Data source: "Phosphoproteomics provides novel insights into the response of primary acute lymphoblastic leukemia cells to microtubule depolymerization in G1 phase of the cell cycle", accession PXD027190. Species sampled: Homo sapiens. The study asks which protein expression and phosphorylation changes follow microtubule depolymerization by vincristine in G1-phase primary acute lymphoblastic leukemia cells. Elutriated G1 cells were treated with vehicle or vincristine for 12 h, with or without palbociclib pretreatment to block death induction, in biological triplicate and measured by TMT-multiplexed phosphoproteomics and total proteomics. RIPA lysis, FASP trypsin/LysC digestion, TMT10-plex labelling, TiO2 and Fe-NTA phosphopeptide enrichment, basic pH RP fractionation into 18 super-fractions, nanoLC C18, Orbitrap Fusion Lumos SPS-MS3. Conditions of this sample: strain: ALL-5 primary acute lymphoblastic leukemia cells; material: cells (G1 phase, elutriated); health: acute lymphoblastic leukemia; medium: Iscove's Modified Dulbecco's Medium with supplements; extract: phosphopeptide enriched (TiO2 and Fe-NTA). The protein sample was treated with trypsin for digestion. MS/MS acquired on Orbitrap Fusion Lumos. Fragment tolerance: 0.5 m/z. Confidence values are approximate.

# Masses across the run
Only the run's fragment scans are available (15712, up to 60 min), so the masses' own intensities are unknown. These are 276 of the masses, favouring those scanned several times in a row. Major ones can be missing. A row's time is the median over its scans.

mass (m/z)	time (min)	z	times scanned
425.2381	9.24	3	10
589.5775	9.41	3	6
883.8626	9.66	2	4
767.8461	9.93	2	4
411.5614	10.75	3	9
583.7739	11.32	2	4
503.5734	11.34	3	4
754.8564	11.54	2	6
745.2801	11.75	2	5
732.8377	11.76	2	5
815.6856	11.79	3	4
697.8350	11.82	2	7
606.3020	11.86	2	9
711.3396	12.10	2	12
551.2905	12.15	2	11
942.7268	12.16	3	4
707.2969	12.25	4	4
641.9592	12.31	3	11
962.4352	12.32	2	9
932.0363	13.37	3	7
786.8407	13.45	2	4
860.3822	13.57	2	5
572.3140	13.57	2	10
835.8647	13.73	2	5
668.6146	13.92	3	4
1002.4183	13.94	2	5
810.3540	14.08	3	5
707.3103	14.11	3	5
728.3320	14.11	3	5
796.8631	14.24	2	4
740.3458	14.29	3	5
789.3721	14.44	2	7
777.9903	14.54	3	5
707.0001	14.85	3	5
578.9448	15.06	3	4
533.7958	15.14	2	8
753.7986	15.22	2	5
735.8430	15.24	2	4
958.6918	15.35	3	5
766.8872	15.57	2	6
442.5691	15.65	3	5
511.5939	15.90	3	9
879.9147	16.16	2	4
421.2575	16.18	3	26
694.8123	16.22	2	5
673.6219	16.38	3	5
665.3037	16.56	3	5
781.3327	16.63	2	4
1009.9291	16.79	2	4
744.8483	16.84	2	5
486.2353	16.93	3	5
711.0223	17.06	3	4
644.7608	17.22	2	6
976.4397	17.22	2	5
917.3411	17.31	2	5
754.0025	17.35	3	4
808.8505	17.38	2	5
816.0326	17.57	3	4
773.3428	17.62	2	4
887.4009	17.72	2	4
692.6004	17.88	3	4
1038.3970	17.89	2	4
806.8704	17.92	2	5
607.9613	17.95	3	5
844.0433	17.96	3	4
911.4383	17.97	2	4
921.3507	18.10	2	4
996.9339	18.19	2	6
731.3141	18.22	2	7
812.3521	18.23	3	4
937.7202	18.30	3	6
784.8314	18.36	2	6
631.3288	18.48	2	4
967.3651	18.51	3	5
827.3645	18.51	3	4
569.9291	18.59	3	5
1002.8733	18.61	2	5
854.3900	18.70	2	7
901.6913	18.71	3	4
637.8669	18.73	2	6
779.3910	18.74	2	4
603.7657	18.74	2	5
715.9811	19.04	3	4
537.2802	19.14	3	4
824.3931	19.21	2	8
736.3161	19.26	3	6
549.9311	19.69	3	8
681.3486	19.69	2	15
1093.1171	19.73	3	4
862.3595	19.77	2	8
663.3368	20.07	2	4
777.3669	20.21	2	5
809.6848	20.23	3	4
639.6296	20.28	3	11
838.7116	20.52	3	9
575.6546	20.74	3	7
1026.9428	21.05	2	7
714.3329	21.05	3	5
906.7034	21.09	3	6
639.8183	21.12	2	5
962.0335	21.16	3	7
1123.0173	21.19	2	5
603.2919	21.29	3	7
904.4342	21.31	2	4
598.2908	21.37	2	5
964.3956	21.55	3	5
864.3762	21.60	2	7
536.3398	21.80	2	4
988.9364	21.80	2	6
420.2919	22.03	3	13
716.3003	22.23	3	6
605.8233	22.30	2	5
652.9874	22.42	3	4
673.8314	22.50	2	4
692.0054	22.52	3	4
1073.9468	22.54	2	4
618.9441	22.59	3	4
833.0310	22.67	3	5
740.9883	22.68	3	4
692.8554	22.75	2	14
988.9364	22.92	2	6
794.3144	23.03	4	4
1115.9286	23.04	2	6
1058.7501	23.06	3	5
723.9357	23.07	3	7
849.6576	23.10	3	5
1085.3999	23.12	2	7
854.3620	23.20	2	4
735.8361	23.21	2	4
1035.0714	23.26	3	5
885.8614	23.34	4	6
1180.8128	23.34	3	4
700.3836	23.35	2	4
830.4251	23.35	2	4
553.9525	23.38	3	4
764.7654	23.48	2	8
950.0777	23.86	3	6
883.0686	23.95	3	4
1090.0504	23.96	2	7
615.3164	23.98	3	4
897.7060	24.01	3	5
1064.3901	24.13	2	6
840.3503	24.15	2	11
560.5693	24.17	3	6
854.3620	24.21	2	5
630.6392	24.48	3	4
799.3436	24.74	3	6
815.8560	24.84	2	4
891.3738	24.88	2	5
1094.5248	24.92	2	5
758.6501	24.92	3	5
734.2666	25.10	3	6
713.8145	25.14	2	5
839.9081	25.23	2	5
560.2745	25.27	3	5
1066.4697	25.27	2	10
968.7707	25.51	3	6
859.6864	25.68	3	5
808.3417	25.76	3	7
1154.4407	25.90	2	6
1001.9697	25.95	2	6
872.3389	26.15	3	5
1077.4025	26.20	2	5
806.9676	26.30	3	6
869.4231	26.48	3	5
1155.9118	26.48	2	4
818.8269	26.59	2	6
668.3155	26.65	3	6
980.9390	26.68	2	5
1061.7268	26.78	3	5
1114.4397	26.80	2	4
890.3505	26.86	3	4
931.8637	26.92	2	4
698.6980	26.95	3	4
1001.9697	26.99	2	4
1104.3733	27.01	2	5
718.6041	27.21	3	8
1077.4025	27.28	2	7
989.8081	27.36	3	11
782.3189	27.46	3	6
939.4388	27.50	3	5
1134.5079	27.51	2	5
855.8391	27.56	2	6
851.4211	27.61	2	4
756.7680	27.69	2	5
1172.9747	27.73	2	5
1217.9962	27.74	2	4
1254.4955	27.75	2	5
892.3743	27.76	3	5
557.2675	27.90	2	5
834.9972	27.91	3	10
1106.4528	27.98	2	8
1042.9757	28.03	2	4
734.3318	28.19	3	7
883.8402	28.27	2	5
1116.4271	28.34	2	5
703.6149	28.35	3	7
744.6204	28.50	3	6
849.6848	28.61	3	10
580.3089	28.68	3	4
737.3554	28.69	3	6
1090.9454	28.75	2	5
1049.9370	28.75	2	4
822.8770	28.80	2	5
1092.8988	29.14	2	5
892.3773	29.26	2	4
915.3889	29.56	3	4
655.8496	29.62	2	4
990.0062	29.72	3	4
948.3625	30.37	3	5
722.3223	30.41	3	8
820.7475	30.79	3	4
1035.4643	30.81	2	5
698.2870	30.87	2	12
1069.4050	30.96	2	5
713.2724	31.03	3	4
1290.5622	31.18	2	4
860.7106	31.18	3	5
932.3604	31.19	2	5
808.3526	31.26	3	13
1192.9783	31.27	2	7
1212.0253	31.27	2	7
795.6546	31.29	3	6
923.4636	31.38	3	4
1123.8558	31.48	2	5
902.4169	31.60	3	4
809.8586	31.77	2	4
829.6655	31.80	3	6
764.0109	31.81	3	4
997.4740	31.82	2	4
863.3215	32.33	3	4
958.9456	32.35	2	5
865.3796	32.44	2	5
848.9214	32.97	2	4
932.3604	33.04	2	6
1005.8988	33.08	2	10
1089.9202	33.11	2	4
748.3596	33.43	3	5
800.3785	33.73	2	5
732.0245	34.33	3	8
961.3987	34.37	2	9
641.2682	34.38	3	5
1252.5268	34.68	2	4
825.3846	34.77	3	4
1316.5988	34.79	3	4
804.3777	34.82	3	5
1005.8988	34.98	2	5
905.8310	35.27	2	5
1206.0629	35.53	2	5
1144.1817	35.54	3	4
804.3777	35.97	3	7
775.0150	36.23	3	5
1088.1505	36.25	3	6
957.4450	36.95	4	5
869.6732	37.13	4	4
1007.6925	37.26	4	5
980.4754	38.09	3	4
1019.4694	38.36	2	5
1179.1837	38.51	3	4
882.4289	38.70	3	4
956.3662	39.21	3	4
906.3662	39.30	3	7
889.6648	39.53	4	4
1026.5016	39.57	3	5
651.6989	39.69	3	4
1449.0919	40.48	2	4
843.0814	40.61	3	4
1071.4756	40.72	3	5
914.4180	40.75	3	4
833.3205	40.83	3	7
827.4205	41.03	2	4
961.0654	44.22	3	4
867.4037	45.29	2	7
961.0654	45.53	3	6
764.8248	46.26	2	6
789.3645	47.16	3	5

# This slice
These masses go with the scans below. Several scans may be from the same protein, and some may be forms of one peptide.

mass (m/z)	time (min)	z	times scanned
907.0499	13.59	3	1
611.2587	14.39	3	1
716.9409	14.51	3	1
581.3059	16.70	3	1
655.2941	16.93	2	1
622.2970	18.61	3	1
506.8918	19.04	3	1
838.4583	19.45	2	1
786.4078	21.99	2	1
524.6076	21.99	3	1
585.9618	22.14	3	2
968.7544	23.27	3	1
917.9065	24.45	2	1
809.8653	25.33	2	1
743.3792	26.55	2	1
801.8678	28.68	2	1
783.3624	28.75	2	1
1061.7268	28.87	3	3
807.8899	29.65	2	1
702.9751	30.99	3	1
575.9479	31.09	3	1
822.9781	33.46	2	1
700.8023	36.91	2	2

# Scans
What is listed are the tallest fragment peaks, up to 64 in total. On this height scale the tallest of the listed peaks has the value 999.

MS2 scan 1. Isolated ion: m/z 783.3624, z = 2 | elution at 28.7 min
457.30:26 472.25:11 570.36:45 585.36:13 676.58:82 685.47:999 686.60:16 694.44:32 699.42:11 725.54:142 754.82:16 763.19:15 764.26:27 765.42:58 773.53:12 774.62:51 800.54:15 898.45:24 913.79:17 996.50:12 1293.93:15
Interpretation: (tmt)-SAS(ph)ITNLS(ph)LDR
ID confidence: moderate
Runners-up: (tmt)-S(ph)ASITNLS(ph)LDR [very weak]
Source protein: 1-phosphatidylinositol 3-phosphate 5-kinase (PIKFYVE, Q9Y2I7)
Peak labels for the leading candidate: b7 996.50, y4-H3PO4 472.25, y5-H3PO4 585.36, y6-H3PO4 699.42, y7-H3PO4 800.54, b3-H3PO4 457.30, p-H2O^2 774.62

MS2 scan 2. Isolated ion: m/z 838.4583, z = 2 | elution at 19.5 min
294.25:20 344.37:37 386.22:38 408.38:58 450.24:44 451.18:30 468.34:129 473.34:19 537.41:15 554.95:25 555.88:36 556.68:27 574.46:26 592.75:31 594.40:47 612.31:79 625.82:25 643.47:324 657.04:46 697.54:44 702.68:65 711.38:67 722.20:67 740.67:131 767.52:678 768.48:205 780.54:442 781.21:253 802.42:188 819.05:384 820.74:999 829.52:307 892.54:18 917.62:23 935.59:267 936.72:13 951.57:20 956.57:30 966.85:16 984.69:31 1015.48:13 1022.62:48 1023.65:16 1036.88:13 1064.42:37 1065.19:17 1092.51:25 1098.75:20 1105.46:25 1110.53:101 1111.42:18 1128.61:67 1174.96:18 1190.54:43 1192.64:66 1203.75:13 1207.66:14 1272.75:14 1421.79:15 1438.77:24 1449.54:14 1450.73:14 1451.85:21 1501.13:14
Interpretation: (tmt)-RSTS(ph)PIIGSPPVR
ID confidence: strong
Runners-up: (tmt)-RST(ph)SPIIGSPPVR [very weak]
Source protein: Protein PAT1 homolog 1 (PATL1, Q86TB9)
Peak labels for the leading candidate: y4 468.34, y6 612.31, y9 935.59, b1 386.22, b3 574.46, b6 951.57, b7 1064.42, y4-H2O 450.24, y6-H2O 594.40, y9-H2O 917.62, y11-H3PO4 1105.46, y12-H3PO4 1192.64, b4-H3PO4 643.47, b5-H3PO4 740.67, b8-H3PO4 1023.65, b9-H3PO4 1110.53, b9-H2O 1190.54, b9-H3PO4^2 555.88, b10-H3PO4 1207.66, b12-H3PO4^2 702.68, p-H2O^2 829.52, y9 isotope 936.72, b9-H3PO4 isotope 1111.42

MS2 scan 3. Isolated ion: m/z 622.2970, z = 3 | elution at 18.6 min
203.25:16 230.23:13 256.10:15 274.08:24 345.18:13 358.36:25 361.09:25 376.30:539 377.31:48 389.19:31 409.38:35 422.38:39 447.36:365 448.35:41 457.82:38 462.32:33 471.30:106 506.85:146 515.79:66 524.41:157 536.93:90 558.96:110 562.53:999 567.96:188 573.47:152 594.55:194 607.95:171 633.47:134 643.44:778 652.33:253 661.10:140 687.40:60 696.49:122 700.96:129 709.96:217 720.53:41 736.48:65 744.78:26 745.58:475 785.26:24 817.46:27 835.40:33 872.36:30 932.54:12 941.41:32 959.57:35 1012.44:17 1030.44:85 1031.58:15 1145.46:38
Interpretation: (tmt)-QLS(ph)M(ox)SSADSADAK(tmt)
ID confidence: strong
Runners-up: (tmt)-QLSM(ox)S(ph)SADSADAK(tmt) [very weak]
Source protein: Protein PRRC2B (PRRC2B, Q5JSZ5)
Peak labels for the leading candidate: y1 376.30, y2 447.36, y3 562.53, y4 633.47, y5 720.53, y6 835.40, b2 471.30, b4 785.26, b5 872.36, b6 959.57, b7 1030.44, b7^2 515.79, b8 1145.46, b8^2 573.47, b10^2 652.33, b11^2 709.96, b12^2 745.58, y6-H2O 817.46, y6-H2O^2 409.38, b4-H3PO4 687.40, b6-H2O 941.41, b7-H3PO4 932.54, b7-H2O^2 506.85, b8-H3PO4^2 524.41, b9-H3PO4^2 567.96, b9-H2O^2 607.95, b10-H2O^2 643.44, b11-H3PO4^2 661.10, b11-H2O^2 700.96, b12-H3PO4^2 696.49, b12-H2O^2 736.48, y1 isotope 377.31, y2 isotope 448.35, b7 isotope 1031.58

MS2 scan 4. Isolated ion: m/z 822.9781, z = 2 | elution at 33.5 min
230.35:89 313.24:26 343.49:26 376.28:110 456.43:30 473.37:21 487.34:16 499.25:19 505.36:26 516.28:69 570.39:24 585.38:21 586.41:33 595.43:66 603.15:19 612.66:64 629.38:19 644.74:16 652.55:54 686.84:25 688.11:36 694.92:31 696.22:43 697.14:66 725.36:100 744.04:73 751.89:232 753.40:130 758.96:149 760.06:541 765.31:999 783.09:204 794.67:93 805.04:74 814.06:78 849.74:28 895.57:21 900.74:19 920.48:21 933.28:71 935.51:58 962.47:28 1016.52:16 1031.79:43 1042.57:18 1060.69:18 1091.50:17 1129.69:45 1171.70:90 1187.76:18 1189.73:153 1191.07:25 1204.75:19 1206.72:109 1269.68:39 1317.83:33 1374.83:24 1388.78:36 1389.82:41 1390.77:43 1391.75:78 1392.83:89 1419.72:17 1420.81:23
Interpretation: (tmt)-ILRLS(ph)TFEK(tmt)
ID confidence: very strong
Runners-up: none
Source protein: Serine/threonine-protein kinase 10 (STK10, O94804)
Peak labels: y1 376.28, y2 505.36, y3 652.55, y4 753.40, y5 920.48, y7 1189.73, b1 343.49, b2 456.43, b3 612.66, b4 725.36, b8 1269.68, y6-H3PO4 935.51, y8-H3PO4 1204.75, b5-H3PO4 794.67, b6-H3PO4 895.57, b7-H3PO4 1042.57, b8-H3PO4 or y7-H2O 1171.70, p-H2O^2 814.06

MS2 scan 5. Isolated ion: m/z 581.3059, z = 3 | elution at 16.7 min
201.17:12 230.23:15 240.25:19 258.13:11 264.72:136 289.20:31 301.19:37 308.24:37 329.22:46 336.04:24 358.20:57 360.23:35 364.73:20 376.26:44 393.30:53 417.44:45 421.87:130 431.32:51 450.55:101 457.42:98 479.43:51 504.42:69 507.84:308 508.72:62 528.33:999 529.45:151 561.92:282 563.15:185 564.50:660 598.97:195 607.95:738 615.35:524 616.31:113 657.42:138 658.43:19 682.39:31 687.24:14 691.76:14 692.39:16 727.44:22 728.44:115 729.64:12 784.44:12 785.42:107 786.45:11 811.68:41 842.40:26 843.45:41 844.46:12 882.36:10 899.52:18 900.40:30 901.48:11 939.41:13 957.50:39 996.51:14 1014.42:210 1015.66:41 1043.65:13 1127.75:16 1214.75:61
Interpretation: (tmt)-QVAEQGGDLSPAANR
ID confidence: very strong
Runners-up: none
Source protein: Serine/threonine-protein kinase 10 (STK10, O94804)
Peak labels: y2 289.20, y3 360.23, y4 431.32, y6 615.35, y6^2 308.24, y7 728.44, y7^2 364.73, y8 843.45, y9 900.40, y10 957.50, y10^2 479.43, b1 358.20, b2 457.42, b4 657.42, b4^2 329.22, b5 785.42, b5^2 393.30, b6 842.40, b6^2 421.87, b7 899.52, b8 1014.42, b8^2 507.84, b9^2 564.50, b13^2 727.44, y5^2 or b3^2 264.72, b7^2 or y9^2 450.55, y5 or b3 528.33, b10-H2O^2 or y12-H2O^2 598.97, y12^2 or b10^2 607.95, y6 isotope 616.31, b4 isotope 658.43, y7 isotope 729.64, b5 isotope 786.45, y8 isotope 844.46, y9 isotope 901.48

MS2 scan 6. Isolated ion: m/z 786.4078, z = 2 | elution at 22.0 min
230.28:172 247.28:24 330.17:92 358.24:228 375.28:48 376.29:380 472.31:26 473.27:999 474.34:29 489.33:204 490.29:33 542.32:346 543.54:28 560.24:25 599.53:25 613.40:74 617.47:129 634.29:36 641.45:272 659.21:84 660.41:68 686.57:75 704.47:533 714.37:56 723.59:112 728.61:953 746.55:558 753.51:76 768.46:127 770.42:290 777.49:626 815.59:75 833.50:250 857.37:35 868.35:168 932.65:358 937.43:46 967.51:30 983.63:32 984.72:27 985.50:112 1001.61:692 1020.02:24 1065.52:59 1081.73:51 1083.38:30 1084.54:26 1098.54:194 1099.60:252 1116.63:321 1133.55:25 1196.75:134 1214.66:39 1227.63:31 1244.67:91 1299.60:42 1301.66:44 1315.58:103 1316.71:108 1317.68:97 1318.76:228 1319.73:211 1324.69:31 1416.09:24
Interpretation: (tmt)-QDS(ph)VESQLK(tmt)
ID confidence: very strong
Runners-up: none
Source protein: EEIG family member 2 (EEIG2, Q5T8I3)
Peak labels: y1 376.29, y2 489.33, y3 617.47, y4 704.47, y5 833.50, y6 932.65, y7 1099.60, y8 1214.66, b1 358.24, b2 473.27, b5 868.35, b7 1083.38, y2-NH3 472.31, y4-H2O 686.57, y5-H2O 815.59, y7-H3PO4 1001.61, y8-H3PO4 1116.63, b3-H3PO4 542.32, b4-H3PO4 641.45, b5-H3PO4 770.42, b6-H3PO4 857.37, b6-H2O 937.43, b7-H3PO4 985.50, b7-H2O 1065.52, b8-H3PO4 1098.54, a1 330.17, p-H2O^2 777.49, b2 isotope 474.34, y2 isotope 490.29

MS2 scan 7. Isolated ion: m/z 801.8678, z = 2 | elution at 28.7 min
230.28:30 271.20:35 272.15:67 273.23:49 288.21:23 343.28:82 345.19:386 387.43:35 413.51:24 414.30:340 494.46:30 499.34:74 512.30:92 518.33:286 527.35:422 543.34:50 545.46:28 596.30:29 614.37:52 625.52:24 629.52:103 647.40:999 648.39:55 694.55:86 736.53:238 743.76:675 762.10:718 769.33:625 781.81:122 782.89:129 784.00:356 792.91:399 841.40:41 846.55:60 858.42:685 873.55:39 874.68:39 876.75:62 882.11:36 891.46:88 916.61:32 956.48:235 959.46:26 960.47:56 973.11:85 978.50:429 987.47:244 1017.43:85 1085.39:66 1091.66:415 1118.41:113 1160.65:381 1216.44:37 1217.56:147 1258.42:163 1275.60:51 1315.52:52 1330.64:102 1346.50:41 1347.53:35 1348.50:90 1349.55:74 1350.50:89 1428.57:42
Interpretation: (tmt)-DS(ph)ISEDEMVLR
ID confidence: very strong
Runners-up: none
Source protein: WD and tetratricopeptide repeats protein 1 (WDTC1, Q8N5D0)
Peak labels: y2 288.21, y3 387.43, y4 518.33, y5 647.40, y6 762.10, y7 891.46, y8 978.50, y9 1091.66, y10 1258.42, b1 345.19, b2 512.30, b3 625.52, b5 841.40, b6 956.48, b7 1085.39, b8 1216.44, b9 1315.52, b10 1428.57, y2-NH3 271.20, y7-H2O 873.55, y8-H2O 960.47, y10-H3PO4 1160.65, b2-H3PO4 414.30, b3-H3PO4 527.35, b4-H3PO4 614.37, b4-H2O 694.55, b6-H3PO4 858.42, b7-H3PO4 987.47, b8-H3PO4 1118.41, b9-H3PO4 1217.56, b10-H3PO4 1330.64, y5-H2O or y10^2 629.52, p-H2O^2 792.91, y5 isotope 648.39

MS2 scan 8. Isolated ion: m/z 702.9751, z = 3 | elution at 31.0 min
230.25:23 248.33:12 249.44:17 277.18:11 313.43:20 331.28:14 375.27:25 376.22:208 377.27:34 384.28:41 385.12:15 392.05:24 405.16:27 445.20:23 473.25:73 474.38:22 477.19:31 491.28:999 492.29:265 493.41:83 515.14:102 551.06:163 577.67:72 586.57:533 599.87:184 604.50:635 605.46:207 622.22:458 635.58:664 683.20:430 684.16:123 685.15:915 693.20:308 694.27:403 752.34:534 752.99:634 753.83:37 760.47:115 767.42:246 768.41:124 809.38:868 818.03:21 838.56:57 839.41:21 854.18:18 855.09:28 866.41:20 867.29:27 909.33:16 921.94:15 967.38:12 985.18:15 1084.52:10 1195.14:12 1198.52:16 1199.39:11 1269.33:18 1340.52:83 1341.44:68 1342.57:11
Interpretation: (tmt)-TSS(ph)EAS(ph)MDAAYLDK(tmt)
ID confidence: weak
Runners-up: (tmt)-TS(ph)SEAS(ph)MDAAYLDK(tmt) [weak]; (tmt)-TS(ph)S(ph)EASMDAAYLDK(tmt) [very weak]
Source protein: ORC ubiquitin ligase 1 (OBI1, Q5W0B1)
Peak labels for the leading candidate: y1 376.22, y2 491.28, y3 604.50, y4 767.42, y4^2 384.28, y5 838.56, b8^2 599.87, b9^2 635.58, b10 1340.52, b11^2 752.34, y2-H2O 473.25, b8-H3PO4^2 551.06, b9-H3PO4^2 586.57, b10-H3PO4^2 622.22, y1 isotope 377.27, y2-H2O isotope 474.38, y2 isotope 492.29, y3 isotope 605.46, y4 isotope 768.41, y5 isotope 839.41, b10 isotope 1341.44

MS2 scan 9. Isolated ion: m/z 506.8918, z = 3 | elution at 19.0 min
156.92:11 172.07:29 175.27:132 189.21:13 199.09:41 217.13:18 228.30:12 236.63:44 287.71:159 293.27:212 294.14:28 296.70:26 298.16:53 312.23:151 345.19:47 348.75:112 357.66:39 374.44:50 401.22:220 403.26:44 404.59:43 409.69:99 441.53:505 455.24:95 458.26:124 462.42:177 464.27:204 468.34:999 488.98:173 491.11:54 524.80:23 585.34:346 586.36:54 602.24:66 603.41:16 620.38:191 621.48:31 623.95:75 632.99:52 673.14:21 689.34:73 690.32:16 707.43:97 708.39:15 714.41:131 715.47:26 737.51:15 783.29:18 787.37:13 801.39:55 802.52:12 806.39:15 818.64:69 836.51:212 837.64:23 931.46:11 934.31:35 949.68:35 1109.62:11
Interpretation: (tmt)-SSS(ph)FSELC(cam)HR
ID confidence: weak
Runners-up: (tmt)-SS(ph)SFSELC(cam)HR [very weak]; (tmt)-S(ph)SSFSELC(cam)HR [very weak]
Source protein: EEIG family member 2 (EEIG2, Q5T8I3)
Peak labels for the leading candidate: y1 175.27, y2 312.23, y3^2 236.63, y4 585.34, y4^2 293.27, y5 714.41, y5^2 357.66, y6 801.39, y6^2 401.22, y9^2 602.24, b5^2 403.26, b6 934.31, y3-NH3 455.24, y5-H2O^2 348.75, b4-H3PO4 620.38, b5-H3PO4 707.43, b6-H3PO4 836.51, b8-H3PO4 1109.62, b9-H3PO4^2 623.95, y4 isotope 586.36, b4-H3PO4 isotope 621.48, b5-H3PO4 isotope 708.39, y5 isotope 715.47, y6 isotope 802.52, b6-H3PO4 isotope 837.64

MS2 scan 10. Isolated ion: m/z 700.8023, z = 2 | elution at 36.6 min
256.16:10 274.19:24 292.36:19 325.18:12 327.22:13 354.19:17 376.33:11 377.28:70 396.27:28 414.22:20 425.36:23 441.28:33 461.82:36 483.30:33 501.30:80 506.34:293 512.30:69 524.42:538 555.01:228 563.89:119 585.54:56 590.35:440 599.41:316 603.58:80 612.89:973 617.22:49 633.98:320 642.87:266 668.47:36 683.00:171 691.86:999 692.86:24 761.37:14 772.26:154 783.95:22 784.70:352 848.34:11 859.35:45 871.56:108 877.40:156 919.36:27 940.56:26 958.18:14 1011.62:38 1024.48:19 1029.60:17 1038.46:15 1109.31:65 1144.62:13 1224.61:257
Interpretation: (tmt)-FFPYSS(ph)ADAS
ID confidence: strong
Runners-up: (tmt)-FFPYS(ph)SADAS [very weak]
Source protein: Serine/threonine-protein kinase 10 (STK10, O94804)
Peak labels for the leading candidate: y6 617.22, y8 877.40, b1 377.28, b2 524.42, b4 784.70, b5 871.56, b8 1224.61, y3-H2O 274.19, y5-H2O 512.30, y8-H2O 859.35, b2-H2O 506.34, b3-H2O 603.58, b6-H3PO4 940.56, b7-H3PO4 1011.62, p-H2O^2 691.86

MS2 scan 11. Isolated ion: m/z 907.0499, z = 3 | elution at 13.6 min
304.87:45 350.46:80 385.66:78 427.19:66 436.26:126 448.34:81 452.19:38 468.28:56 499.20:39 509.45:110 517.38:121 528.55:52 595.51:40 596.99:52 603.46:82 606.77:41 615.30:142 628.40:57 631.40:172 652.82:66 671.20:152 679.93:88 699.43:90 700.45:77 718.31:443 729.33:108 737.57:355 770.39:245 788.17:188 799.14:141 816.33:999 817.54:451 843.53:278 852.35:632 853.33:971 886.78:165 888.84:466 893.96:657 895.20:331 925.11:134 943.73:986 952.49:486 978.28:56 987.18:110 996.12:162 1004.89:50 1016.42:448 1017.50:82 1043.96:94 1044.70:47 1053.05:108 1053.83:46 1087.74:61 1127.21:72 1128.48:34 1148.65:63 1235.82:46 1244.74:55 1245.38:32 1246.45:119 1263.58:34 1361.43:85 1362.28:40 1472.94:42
Interpretation: (tmt)-THC(cam)AATPSSSEDTETVSNS(ph)SEGR
ID confidence: moderate
Runners-up: (tmt)-THC(cam)AATPSSSEDTETVSNSS(ph)EGR [very weak]
Source protein: Autophagy-related protein 13 (ATG13, O75143)
Peak labels for the leading candidate: y4 448.34, y6 729.33, y7 816.33, y9 1016.42, y11 1246.45, y12 1361.43, y17^2 925.11, b2 468.28, b3 628.40, b4 699.43, b5 770.39, b5^2 385.66, b6^2 436.26, b11^2 679.93, b12^2 737.57, b13^2 788.17, b14^2 852.35, b16^2 952.49, b17^2 996.12, b18^2 1053.05, b21^2 1244.74, y5-H3PO4 517.38, y6-H3PO4 631.40, y7-H3PO4 718.31, y10-NH3 1128.48, y11-H3PO4 1148.65, y12-H3PO4 1263.58, b6-H2O 853.33, b15-H2O^2 893.96, b16-H2O^2 943.73, b17-H2O^2 987.18, b18-H2O^2 1043.96, b19-H3PO4^2 1087.74, y5 or b10^2 615.30, b14-H2O^2 or a6 843.53, y9 isotope 1017.50, y12 isotope 1362.28

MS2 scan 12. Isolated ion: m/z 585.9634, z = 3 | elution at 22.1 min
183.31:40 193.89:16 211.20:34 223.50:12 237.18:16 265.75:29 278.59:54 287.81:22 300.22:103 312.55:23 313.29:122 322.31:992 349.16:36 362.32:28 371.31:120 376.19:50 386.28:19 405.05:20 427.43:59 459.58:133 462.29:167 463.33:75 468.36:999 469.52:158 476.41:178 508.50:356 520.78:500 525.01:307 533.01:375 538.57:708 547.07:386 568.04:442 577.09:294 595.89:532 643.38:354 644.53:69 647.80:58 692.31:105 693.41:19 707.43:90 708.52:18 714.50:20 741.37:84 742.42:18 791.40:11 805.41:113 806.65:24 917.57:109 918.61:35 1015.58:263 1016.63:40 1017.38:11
Compared with scan 2, the neutral mass is about 79.97 Da heavier. Shared peaks include scan 2's b1 and y4. Shifted by that mass: that scan's y6 to 692.31, y9 to 1015.58.
Interpretation: (tmt)-RSTS(ph)PIIGS(ph)PPVR
ID confidence: weak
Runners-up: (tmt)-RS(ph)TSPIIGS(ph)PPVR [very weak]; (tmt)-RST(ph)SPIIGS(ph)PPVR [very weak]
Source protein: Protein PAT1 homolog 1 (PATL1, Q86TB9)
Peak labels for the leading candidate: y3 371.31, y4 468.36, y6 692.31, y7 805.41, y9 1015.58, y9^2 508.50, b1 386.28, b3^2 287.81, b4 741.37, b6^2 476.41, b7^2 533.01, y7-H3PO4 707.43, y9-H3PO4 917.57, b4-H3PO4 643.38, b4-H3PO4^2 322.31, b6-H3PO4^2 427.43, b9-H3PO4^2 595.89, y9-H3PO4^2 or y8^2 459.58, y4 isotope 469.52, y7-H3PO4 isotope 708.52, y9 isotope 1016.63

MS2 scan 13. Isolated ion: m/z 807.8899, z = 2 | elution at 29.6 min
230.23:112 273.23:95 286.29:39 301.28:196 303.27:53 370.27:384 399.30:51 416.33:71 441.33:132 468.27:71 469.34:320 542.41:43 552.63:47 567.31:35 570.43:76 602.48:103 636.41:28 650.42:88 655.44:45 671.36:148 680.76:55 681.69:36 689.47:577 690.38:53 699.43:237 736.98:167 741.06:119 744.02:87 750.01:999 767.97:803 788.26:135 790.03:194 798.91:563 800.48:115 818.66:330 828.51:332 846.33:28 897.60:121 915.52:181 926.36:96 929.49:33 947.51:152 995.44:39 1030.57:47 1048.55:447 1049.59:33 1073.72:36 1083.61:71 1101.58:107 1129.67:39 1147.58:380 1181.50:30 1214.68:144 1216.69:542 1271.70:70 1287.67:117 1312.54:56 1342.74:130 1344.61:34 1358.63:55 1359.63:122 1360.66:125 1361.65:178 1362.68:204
Interpretation: (tmt)-AS(ph)VTEESWLGAR
ID confidence: very strong
Runners-up: none
Source protein: Nuclear factor of activated T-cells, cytoplasmic 1 (NFATC1, O95644)
Peak labels: y3 303.27, y4 416.33, y5 602.48, y6 689.47, y7 818.66, y8 947.51, y9 1048.55, y10 1147.58, b1 301.28, b2 468.27, b3 567.31, b6 926.36, b9 1312.54, y3-NH3 286.29, y4-NH3 399.30, y6-H2O 671.36, y7-H2O 800.48, y8-H2O 929.49, y9-H2O 1030.57, y10-H2O 1129.67, y11-H3PO4 1216.69, b2-H3PO4 370.27, b3-H3PO4 469.34, b4-H3PO4 570.43, b4-H2O 650.42, b5-H3PO4 699.43, b6-H3PO4 828.51, b7-H3PO4 915.52, b7-H2O 995.44, b8-H3PO4 1101.58, b8-H2O 1181.50, b9-H3PO4 1214.68, b10-H3PO4 1271.70, b11-H3PO4 1342.74, a1 273.23, p-H2O^2 798.91, y6 isotope 690.38, y9 isotope 1049.59

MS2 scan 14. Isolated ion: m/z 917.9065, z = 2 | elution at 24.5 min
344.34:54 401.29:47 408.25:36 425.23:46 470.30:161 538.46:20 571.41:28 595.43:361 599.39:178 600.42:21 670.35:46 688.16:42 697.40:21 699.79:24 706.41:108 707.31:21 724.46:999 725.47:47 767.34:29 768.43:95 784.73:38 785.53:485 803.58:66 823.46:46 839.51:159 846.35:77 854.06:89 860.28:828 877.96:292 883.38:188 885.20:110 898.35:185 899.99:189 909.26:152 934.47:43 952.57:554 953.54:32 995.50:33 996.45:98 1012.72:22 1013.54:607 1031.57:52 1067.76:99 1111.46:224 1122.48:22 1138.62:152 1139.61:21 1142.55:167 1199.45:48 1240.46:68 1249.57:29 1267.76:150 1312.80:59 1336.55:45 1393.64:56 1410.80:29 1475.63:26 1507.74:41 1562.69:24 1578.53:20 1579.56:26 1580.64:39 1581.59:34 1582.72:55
Interpretation: (tmt)-NGS(ph)EADIDEGLYSR
ID confidence: very strong
Runners-up: none
Source protein: Ubiquitin-like modifier-activating enzyme 1 (UBA1, P22314)
Peak labels: y3 425.23, y4 538.46, y5 595.43, y6 724.46, y7 839.51, y8 952.57, y9 1067.76, y10 1138.62, y11 1267.76, b1 344.34, b2 401.29, b4 697.40, b5 768.43, b6 883.38, b7 996.45, b8 1111.46, b9 1240.46, b11 1410.80, y3-NH3 408.25, y6-H2O 706.41, y8-H2O 934.47, y11-H2O 1249.57, y12-H3PO4 1336.55, b3-H3PO4 470.30, b4-H3PO4 599.39, b5-H3PO4 670.35, b6-H3PO4 785.53, b8-H3PO4 1013.54, b9-H3PO4 1142.55, b11-H3PO4 1312.80, b12-H3PO4 1475.63, b13-H3PO4 1562.69, p-H2O^2 909.26, b4-H3PO4 isotope 600.42, y6-H2O isotope 707.31, y6 isotope 725.47, y8 isotope 953.54, y10 isotope 1139.61

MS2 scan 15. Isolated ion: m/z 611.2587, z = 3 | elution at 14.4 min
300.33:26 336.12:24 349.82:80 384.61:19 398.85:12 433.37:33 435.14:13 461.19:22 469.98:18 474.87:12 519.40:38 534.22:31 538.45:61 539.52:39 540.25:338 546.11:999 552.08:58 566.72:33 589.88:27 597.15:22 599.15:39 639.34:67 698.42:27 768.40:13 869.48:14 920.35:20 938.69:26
Interpretation: (tmt)-YHS(ph)VS(ph)TETPHER
ID confidence: strong
Runners-up: none
Source protein: TBC1 domain family member 1 (TBC1D1, Q86TI0)
Peak labels: y4 538.45, y5 639.34, y6 768.40, y7 869.48, b7^2 597.15, b3-H3PO4^2 300.33, b4-H3PO4 698.42, b4-H3PO4^2 349.82, b5-H3PO4^2 433.37

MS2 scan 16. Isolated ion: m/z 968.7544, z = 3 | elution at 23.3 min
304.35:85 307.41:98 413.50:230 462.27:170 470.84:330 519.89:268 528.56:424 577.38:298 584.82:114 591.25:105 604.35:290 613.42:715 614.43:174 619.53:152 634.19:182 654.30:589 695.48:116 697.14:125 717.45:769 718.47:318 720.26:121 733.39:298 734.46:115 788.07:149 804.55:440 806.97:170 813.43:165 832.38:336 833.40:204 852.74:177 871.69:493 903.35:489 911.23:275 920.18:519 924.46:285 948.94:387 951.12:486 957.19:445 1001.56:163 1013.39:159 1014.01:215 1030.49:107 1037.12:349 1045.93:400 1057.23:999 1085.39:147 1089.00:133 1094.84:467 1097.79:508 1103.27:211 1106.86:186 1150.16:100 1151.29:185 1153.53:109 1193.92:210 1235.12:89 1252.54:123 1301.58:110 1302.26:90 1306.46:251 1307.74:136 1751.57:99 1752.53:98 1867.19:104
Interpretation: not identified

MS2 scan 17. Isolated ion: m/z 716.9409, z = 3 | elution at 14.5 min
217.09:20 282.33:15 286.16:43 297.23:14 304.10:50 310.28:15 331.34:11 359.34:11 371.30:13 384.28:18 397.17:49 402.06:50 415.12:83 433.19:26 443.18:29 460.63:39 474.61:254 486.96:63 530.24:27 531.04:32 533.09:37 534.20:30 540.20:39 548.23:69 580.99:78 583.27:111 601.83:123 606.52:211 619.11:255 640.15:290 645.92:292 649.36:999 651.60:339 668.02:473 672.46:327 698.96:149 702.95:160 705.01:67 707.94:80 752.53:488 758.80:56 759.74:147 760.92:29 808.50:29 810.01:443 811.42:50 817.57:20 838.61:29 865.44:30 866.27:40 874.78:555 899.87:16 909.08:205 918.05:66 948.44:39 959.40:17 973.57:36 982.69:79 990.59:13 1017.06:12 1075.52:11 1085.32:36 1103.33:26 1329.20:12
Interpretation: (tmt)-EDAEHHPDEDVDESES(ph)
ID confidence: very strong
Runners-up: none
Source protein: Crooked neck-like protein 1 (CRNKL1, Q9BZJ0)
Peak labels: y3 402.06, y4 531.04, y14^2 838.61, b5 811.42, b6 948.44, b6^2 474.61, b8^2 580.99, b10^2 702.95, b11^2 752.53, b12^2 810.01, b13^2 874.78, b13^3 583.27, b14^2 918.05, b15^2 982.69, y2-H3PO4 217.09, y3-H3PO4 304.10, y4-H3PO4 433.19, y5-H3PO4 548.23, y10-H3PO4 1103.33, b13-H2O^2 865.44, b14-H2O^2 909.08, b14-H2O^3 606.52, b15-H2O^2 973.57

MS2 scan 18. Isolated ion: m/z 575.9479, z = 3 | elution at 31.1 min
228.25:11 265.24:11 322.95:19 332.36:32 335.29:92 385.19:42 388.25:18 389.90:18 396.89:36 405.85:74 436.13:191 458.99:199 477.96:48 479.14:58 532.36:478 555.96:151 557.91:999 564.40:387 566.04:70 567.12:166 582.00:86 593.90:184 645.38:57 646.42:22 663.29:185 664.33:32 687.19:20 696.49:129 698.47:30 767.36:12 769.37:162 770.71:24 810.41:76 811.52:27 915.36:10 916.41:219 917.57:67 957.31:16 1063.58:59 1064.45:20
Interpretation: (tmt)-MSSYAFFVQTC(cam)R
ID confidence: strong
Runners-up: none
Source protein: High mobility group protein B1 (HMGB1, P09429) (or a close relative)
Peak labels: y2 335.29, y3 436.13, y4 564.40, y5 663.29, y5^2 332.36, y6 810.41, y6^2 405.85, y7^2 479.14, b4 698.47, b5 769.37, b6 916.41, b6^2 458.99, b7 1063.58, b7^2 532.36, b8^2 582.00, b10^2 696.49, y5-H2O 645.38, y6-H2O^2 396.89, y5-H2O isotope 646.42, y5 isotope 664.33, y6 isotope 811.52, b6 isotope 917.57, b7 isotope 1064.45

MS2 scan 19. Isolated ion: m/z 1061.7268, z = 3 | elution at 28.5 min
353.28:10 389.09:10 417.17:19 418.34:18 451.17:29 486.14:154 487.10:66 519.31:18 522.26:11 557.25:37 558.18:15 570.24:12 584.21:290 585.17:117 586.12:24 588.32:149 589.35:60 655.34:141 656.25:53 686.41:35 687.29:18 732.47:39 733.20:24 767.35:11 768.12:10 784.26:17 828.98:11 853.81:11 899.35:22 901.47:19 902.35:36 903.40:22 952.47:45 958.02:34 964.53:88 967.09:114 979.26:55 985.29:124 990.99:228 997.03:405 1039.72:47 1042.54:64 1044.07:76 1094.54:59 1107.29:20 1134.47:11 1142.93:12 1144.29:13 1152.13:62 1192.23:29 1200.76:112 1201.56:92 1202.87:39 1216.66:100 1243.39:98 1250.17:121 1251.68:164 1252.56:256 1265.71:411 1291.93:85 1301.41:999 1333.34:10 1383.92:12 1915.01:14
Interpretation: unknown

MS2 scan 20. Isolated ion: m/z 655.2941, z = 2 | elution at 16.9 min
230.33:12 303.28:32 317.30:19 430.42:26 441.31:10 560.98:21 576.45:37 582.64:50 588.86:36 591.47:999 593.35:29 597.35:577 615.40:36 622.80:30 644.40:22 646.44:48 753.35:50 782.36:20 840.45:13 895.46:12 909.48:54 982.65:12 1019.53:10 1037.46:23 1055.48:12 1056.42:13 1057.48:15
Interpretation: (tmt)-SIYC(cam)SS(ph)QR
ID confidence: strong
Runners-up: (tmt)-SIYC(cam)S(ph)SQR [very weak]
Source protein: Protein PRRC2B (PRRC2B, Q5JSZ5)
Peak labels for the leading candidate: y2 303.28, b1 317.30, b2 430.42, b3 593.35, b4 753.35, b5 840.45, y6-H3PO4 782.36, y7-H3PO4 895.46, b3-NH3 576.45, b6-H3PO4 909.48, b7-H3PO4 1037.46, p-H2O^2 646.44

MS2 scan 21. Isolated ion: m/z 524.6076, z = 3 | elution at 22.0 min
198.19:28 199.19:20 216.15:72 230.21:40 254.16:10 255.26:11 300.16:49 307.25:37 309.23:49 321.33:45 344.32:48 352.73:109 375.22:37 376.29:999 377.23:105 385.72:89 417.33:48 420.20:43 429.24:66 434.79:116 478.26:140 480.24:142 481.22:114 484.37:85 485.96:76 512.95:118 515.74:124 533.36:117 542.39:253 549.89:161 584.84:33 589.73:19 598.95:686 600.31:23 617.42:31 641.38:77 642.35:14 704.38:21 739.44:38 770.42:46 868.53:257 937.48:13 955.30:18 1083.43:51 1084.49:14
The same neutral mass as scan 6, in a different charge state and at about the same time. The peaks in common include scan 6's b5, b7, y1, y3 and y4.
Interpretation: (tmt)-QDS(ph)VESQLK(tmt)
ID confidence: very strong
Runners-up: none
Source protein: EEIG family member 2 (EEIG2, Q5T8I3)
Peak labels: y1 376.29, y3 617.42, y3^2 309.23, y4 704.38, y4^2 352.73, y5^2 417.33, b4 739.44, b5 868.53, b5^2 434.79, b6 955.30, b6^2 478.26, b7 1083.43, b8^2 598.95, y3-NH3 600.31, b4-H3PO4 641.38, b4-H3PO4^2 321.33, b5-H3PO4 770.42, b5-H3PO4^2 385.72, b6-H3PO4^2 429.24, b7-H2O^2 533.36, b8-H3PO4^2 549.89, b7^2 or b3-H3PO4 542.39, y1 isotope 377.23, b4-H3PO4 isotope 642.35, b7 isotope 1084.49

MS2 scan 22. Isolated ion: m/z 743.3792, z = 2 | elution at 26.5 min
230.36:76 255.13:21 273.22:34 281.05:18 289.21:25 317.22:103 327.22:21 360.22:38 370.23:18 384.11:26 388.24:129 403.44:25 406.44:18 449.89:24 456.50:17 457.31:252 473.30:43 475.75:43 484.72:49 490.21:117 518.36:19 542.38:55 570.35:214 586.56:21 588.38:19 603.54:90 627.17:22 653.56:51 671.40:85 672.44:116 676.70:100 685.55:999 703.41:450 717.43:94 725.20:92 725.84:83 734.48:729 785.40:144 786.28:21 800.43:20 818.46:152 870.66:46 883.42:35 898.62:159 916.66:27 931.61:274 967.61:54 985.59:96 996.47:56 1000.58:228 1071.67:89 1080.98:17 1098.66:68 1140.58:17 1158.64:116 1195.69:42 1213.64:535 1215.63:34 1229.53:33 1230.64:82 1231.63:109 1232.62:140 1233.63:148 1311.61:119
Interpretation: (tmt)-SAS(ph)ITNLSLDR
ID confidence: very strong
Runners-up: none
Source protein: 1-phosphatidylinositol 3-phosphate 5-kinase (PIKFYVE, Q9Y2I7)
Peak labels: y3 403.44, y4 490.21, y5 603.54, y6 717.43, y7 818.46, y8 931.61, b1 317.22, b2 388.24, b6 883.42, b7 996.47, b10 1311.61, y2-NH3 273.22, y4-NH3 473.30, y7-H2O 800.43, y9-H3PO4 1000.58, y10-H3PO4 1071.67, b2-H2O 370.23, b3-H3PO4 457.31, b4-H3PO4 570.35, b5-H3PO4 671.40, b6-H3PO4 785.40, b7-H3PO4 898.62, b8-H3PO4 985.59, b9-H3PO4 1098.66, b10-H3PO4 1213.64, a1 289.21, a2 360.22, p-H2O^2 734.48, b6-H3PO4 isotope 786.28

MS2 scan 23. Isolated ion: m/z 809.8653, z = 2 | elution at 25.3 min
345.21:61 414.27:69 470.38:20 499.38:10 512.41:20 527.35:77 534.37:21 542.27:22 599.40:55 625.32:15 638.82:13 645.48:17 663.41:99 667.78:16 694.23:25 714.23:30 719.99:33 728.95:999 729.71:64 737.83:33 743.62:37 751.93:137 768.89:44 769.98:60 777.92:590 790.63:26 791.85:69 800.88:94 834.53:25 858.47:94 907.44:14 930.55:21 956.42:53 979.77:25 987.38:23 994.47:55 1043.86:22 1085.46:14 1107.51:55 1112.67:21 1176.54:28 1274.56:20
Relative to scan 7, this peptide measures about 16.00 Da heavier. Shared peaks include that scan's b1, b3, b6 and b7. Moved by the same mass: that scan's y4 to 534.37, y5 to 663.41, y7 to 907.44, y8 to 994.47, y9 to 1107.51.
Interpretation: (tmt)-DS(ph)ISEDEM(ox)VLR
ID confidence: very strong
Runners-up: none
Source protein: WD and tetratricopeptide repeats protein 1 (WDTC1, Q8N5D0)
Peak labels: y4 534.37, y5 663.41, y7 907.44, y8 994.47, y9 1107.51, y10 1274.56, b1 345.21, b3 625.32, b6 956.42, b7 1085.46, y10-H3PO4 1176.54, b2-H3PO4 414.27, b3-H3PO4 527.35, b4-H2O 694.23, b6-H3PO4 858.47, b7-H3PO4 987.38, p-H2O^2 800.88

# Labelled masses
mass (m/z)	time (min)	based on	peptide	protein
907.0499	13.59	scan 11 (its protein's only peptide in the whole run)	(tmt)-THC(cam)AATPSSSEDTETVSNS(ph)SEGR (site uncertain)	ATG13 (rests on one peptide)
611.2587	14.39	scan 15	(tmt)-YHS(ph)VS(ph)TETPHER	TBC1D1
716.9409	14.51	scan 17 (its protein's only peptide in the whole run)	(tmt)-EDAEHHPDEDVDESES(ph)	CRNKL1 (rests on one peptide)
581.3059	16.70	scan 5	(tmt)-QVAEQGGDLSPAANR	STK10
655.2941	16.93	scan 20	(tmt)-SIYC(cam)SS(ph)QR (site uncertain)	PRRC2B
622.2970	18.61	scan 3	(tmt)-QLS(ph)M(ox)SSADSADAK(tmt) (site uncertain)	PRRC2B
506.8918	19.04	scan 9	(tmt)-SSS(ph)FSELC(cam)HR (site uncertain)	EEIG2
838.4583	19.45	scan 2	(tmt)-RSTS(ph)PIIGSPPVR (site uncertain)	PATL1
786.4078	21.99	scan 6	(tmt)-QDS(ph)VESQLK(tmt)	EEIG2
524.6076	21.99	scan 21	(tmt)-QDS(ph)VESQLK(tmt)	EEIG2
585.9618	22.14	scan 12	(tmt)-RSTS(ph)PIIGS(ph)PPVR (site uncertain)	PATL1
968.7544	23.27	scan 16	not assigned	-
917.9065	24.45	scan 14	(tmt)-NGS(ph)EADIDEGLYSR	UBA1
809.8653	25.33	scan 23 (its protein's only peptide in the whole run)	(tmt)-DS(ph)ISEDEM(ox)VLR	WDTC1 (rests on one peptide)
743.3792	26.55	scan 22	(tmt)-SAS(ph)ITNLSLDR	PIKFYVE
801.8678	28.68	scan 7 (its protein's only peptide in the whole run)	(tmt)-DS(ph)ISEDEMVLR	WDTC1 (rests on one peptide)
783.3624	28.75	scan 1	(tmt)-SAS(ph)ITNLS(ph)LDR (site uncertain)	PIKFYVE
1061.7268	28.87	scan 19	not assigned	-
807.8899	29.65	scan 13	(tmt)-AS(ph)VTEESWLGAR	NFATC1
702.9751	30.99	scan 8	(tmt)-TSS(ph)EAS(ph)MDAAYLDK(tmt) (site uncertain)	OBI1
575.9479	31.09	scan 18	(tmt)-MSSYAFFVQTC(cam)R	HMGB1 (or a close relative)
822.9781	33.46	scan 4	(tmt)-ILRLS(ph)TFEK(tmt)	STK10
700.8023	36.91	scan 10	(tmt)-FFPYSS(ph)ADAS (site uncertain)	STK10

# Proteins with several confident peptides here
- Scans 3 and 20: 2 peptides of Protein PRRC2B (PRRC2B, Q5JSZ5). These scans cover residues 414-426 and 1098-1105 of its 2229 residues.
- Scans 4, 5 and 10: 3 peptides of Serine/threonine-protein kinase 10 (STK10, O94804). These scans cover residues 9-17, 429-443 and 959-968 of its 968 residues.
- Scans 6, 9 and 21: 2 peptides of EEIG family member 2 (EEIG2, Q5T8I3). These scans cover residues 226-235 and 286-294 of its 360 residues.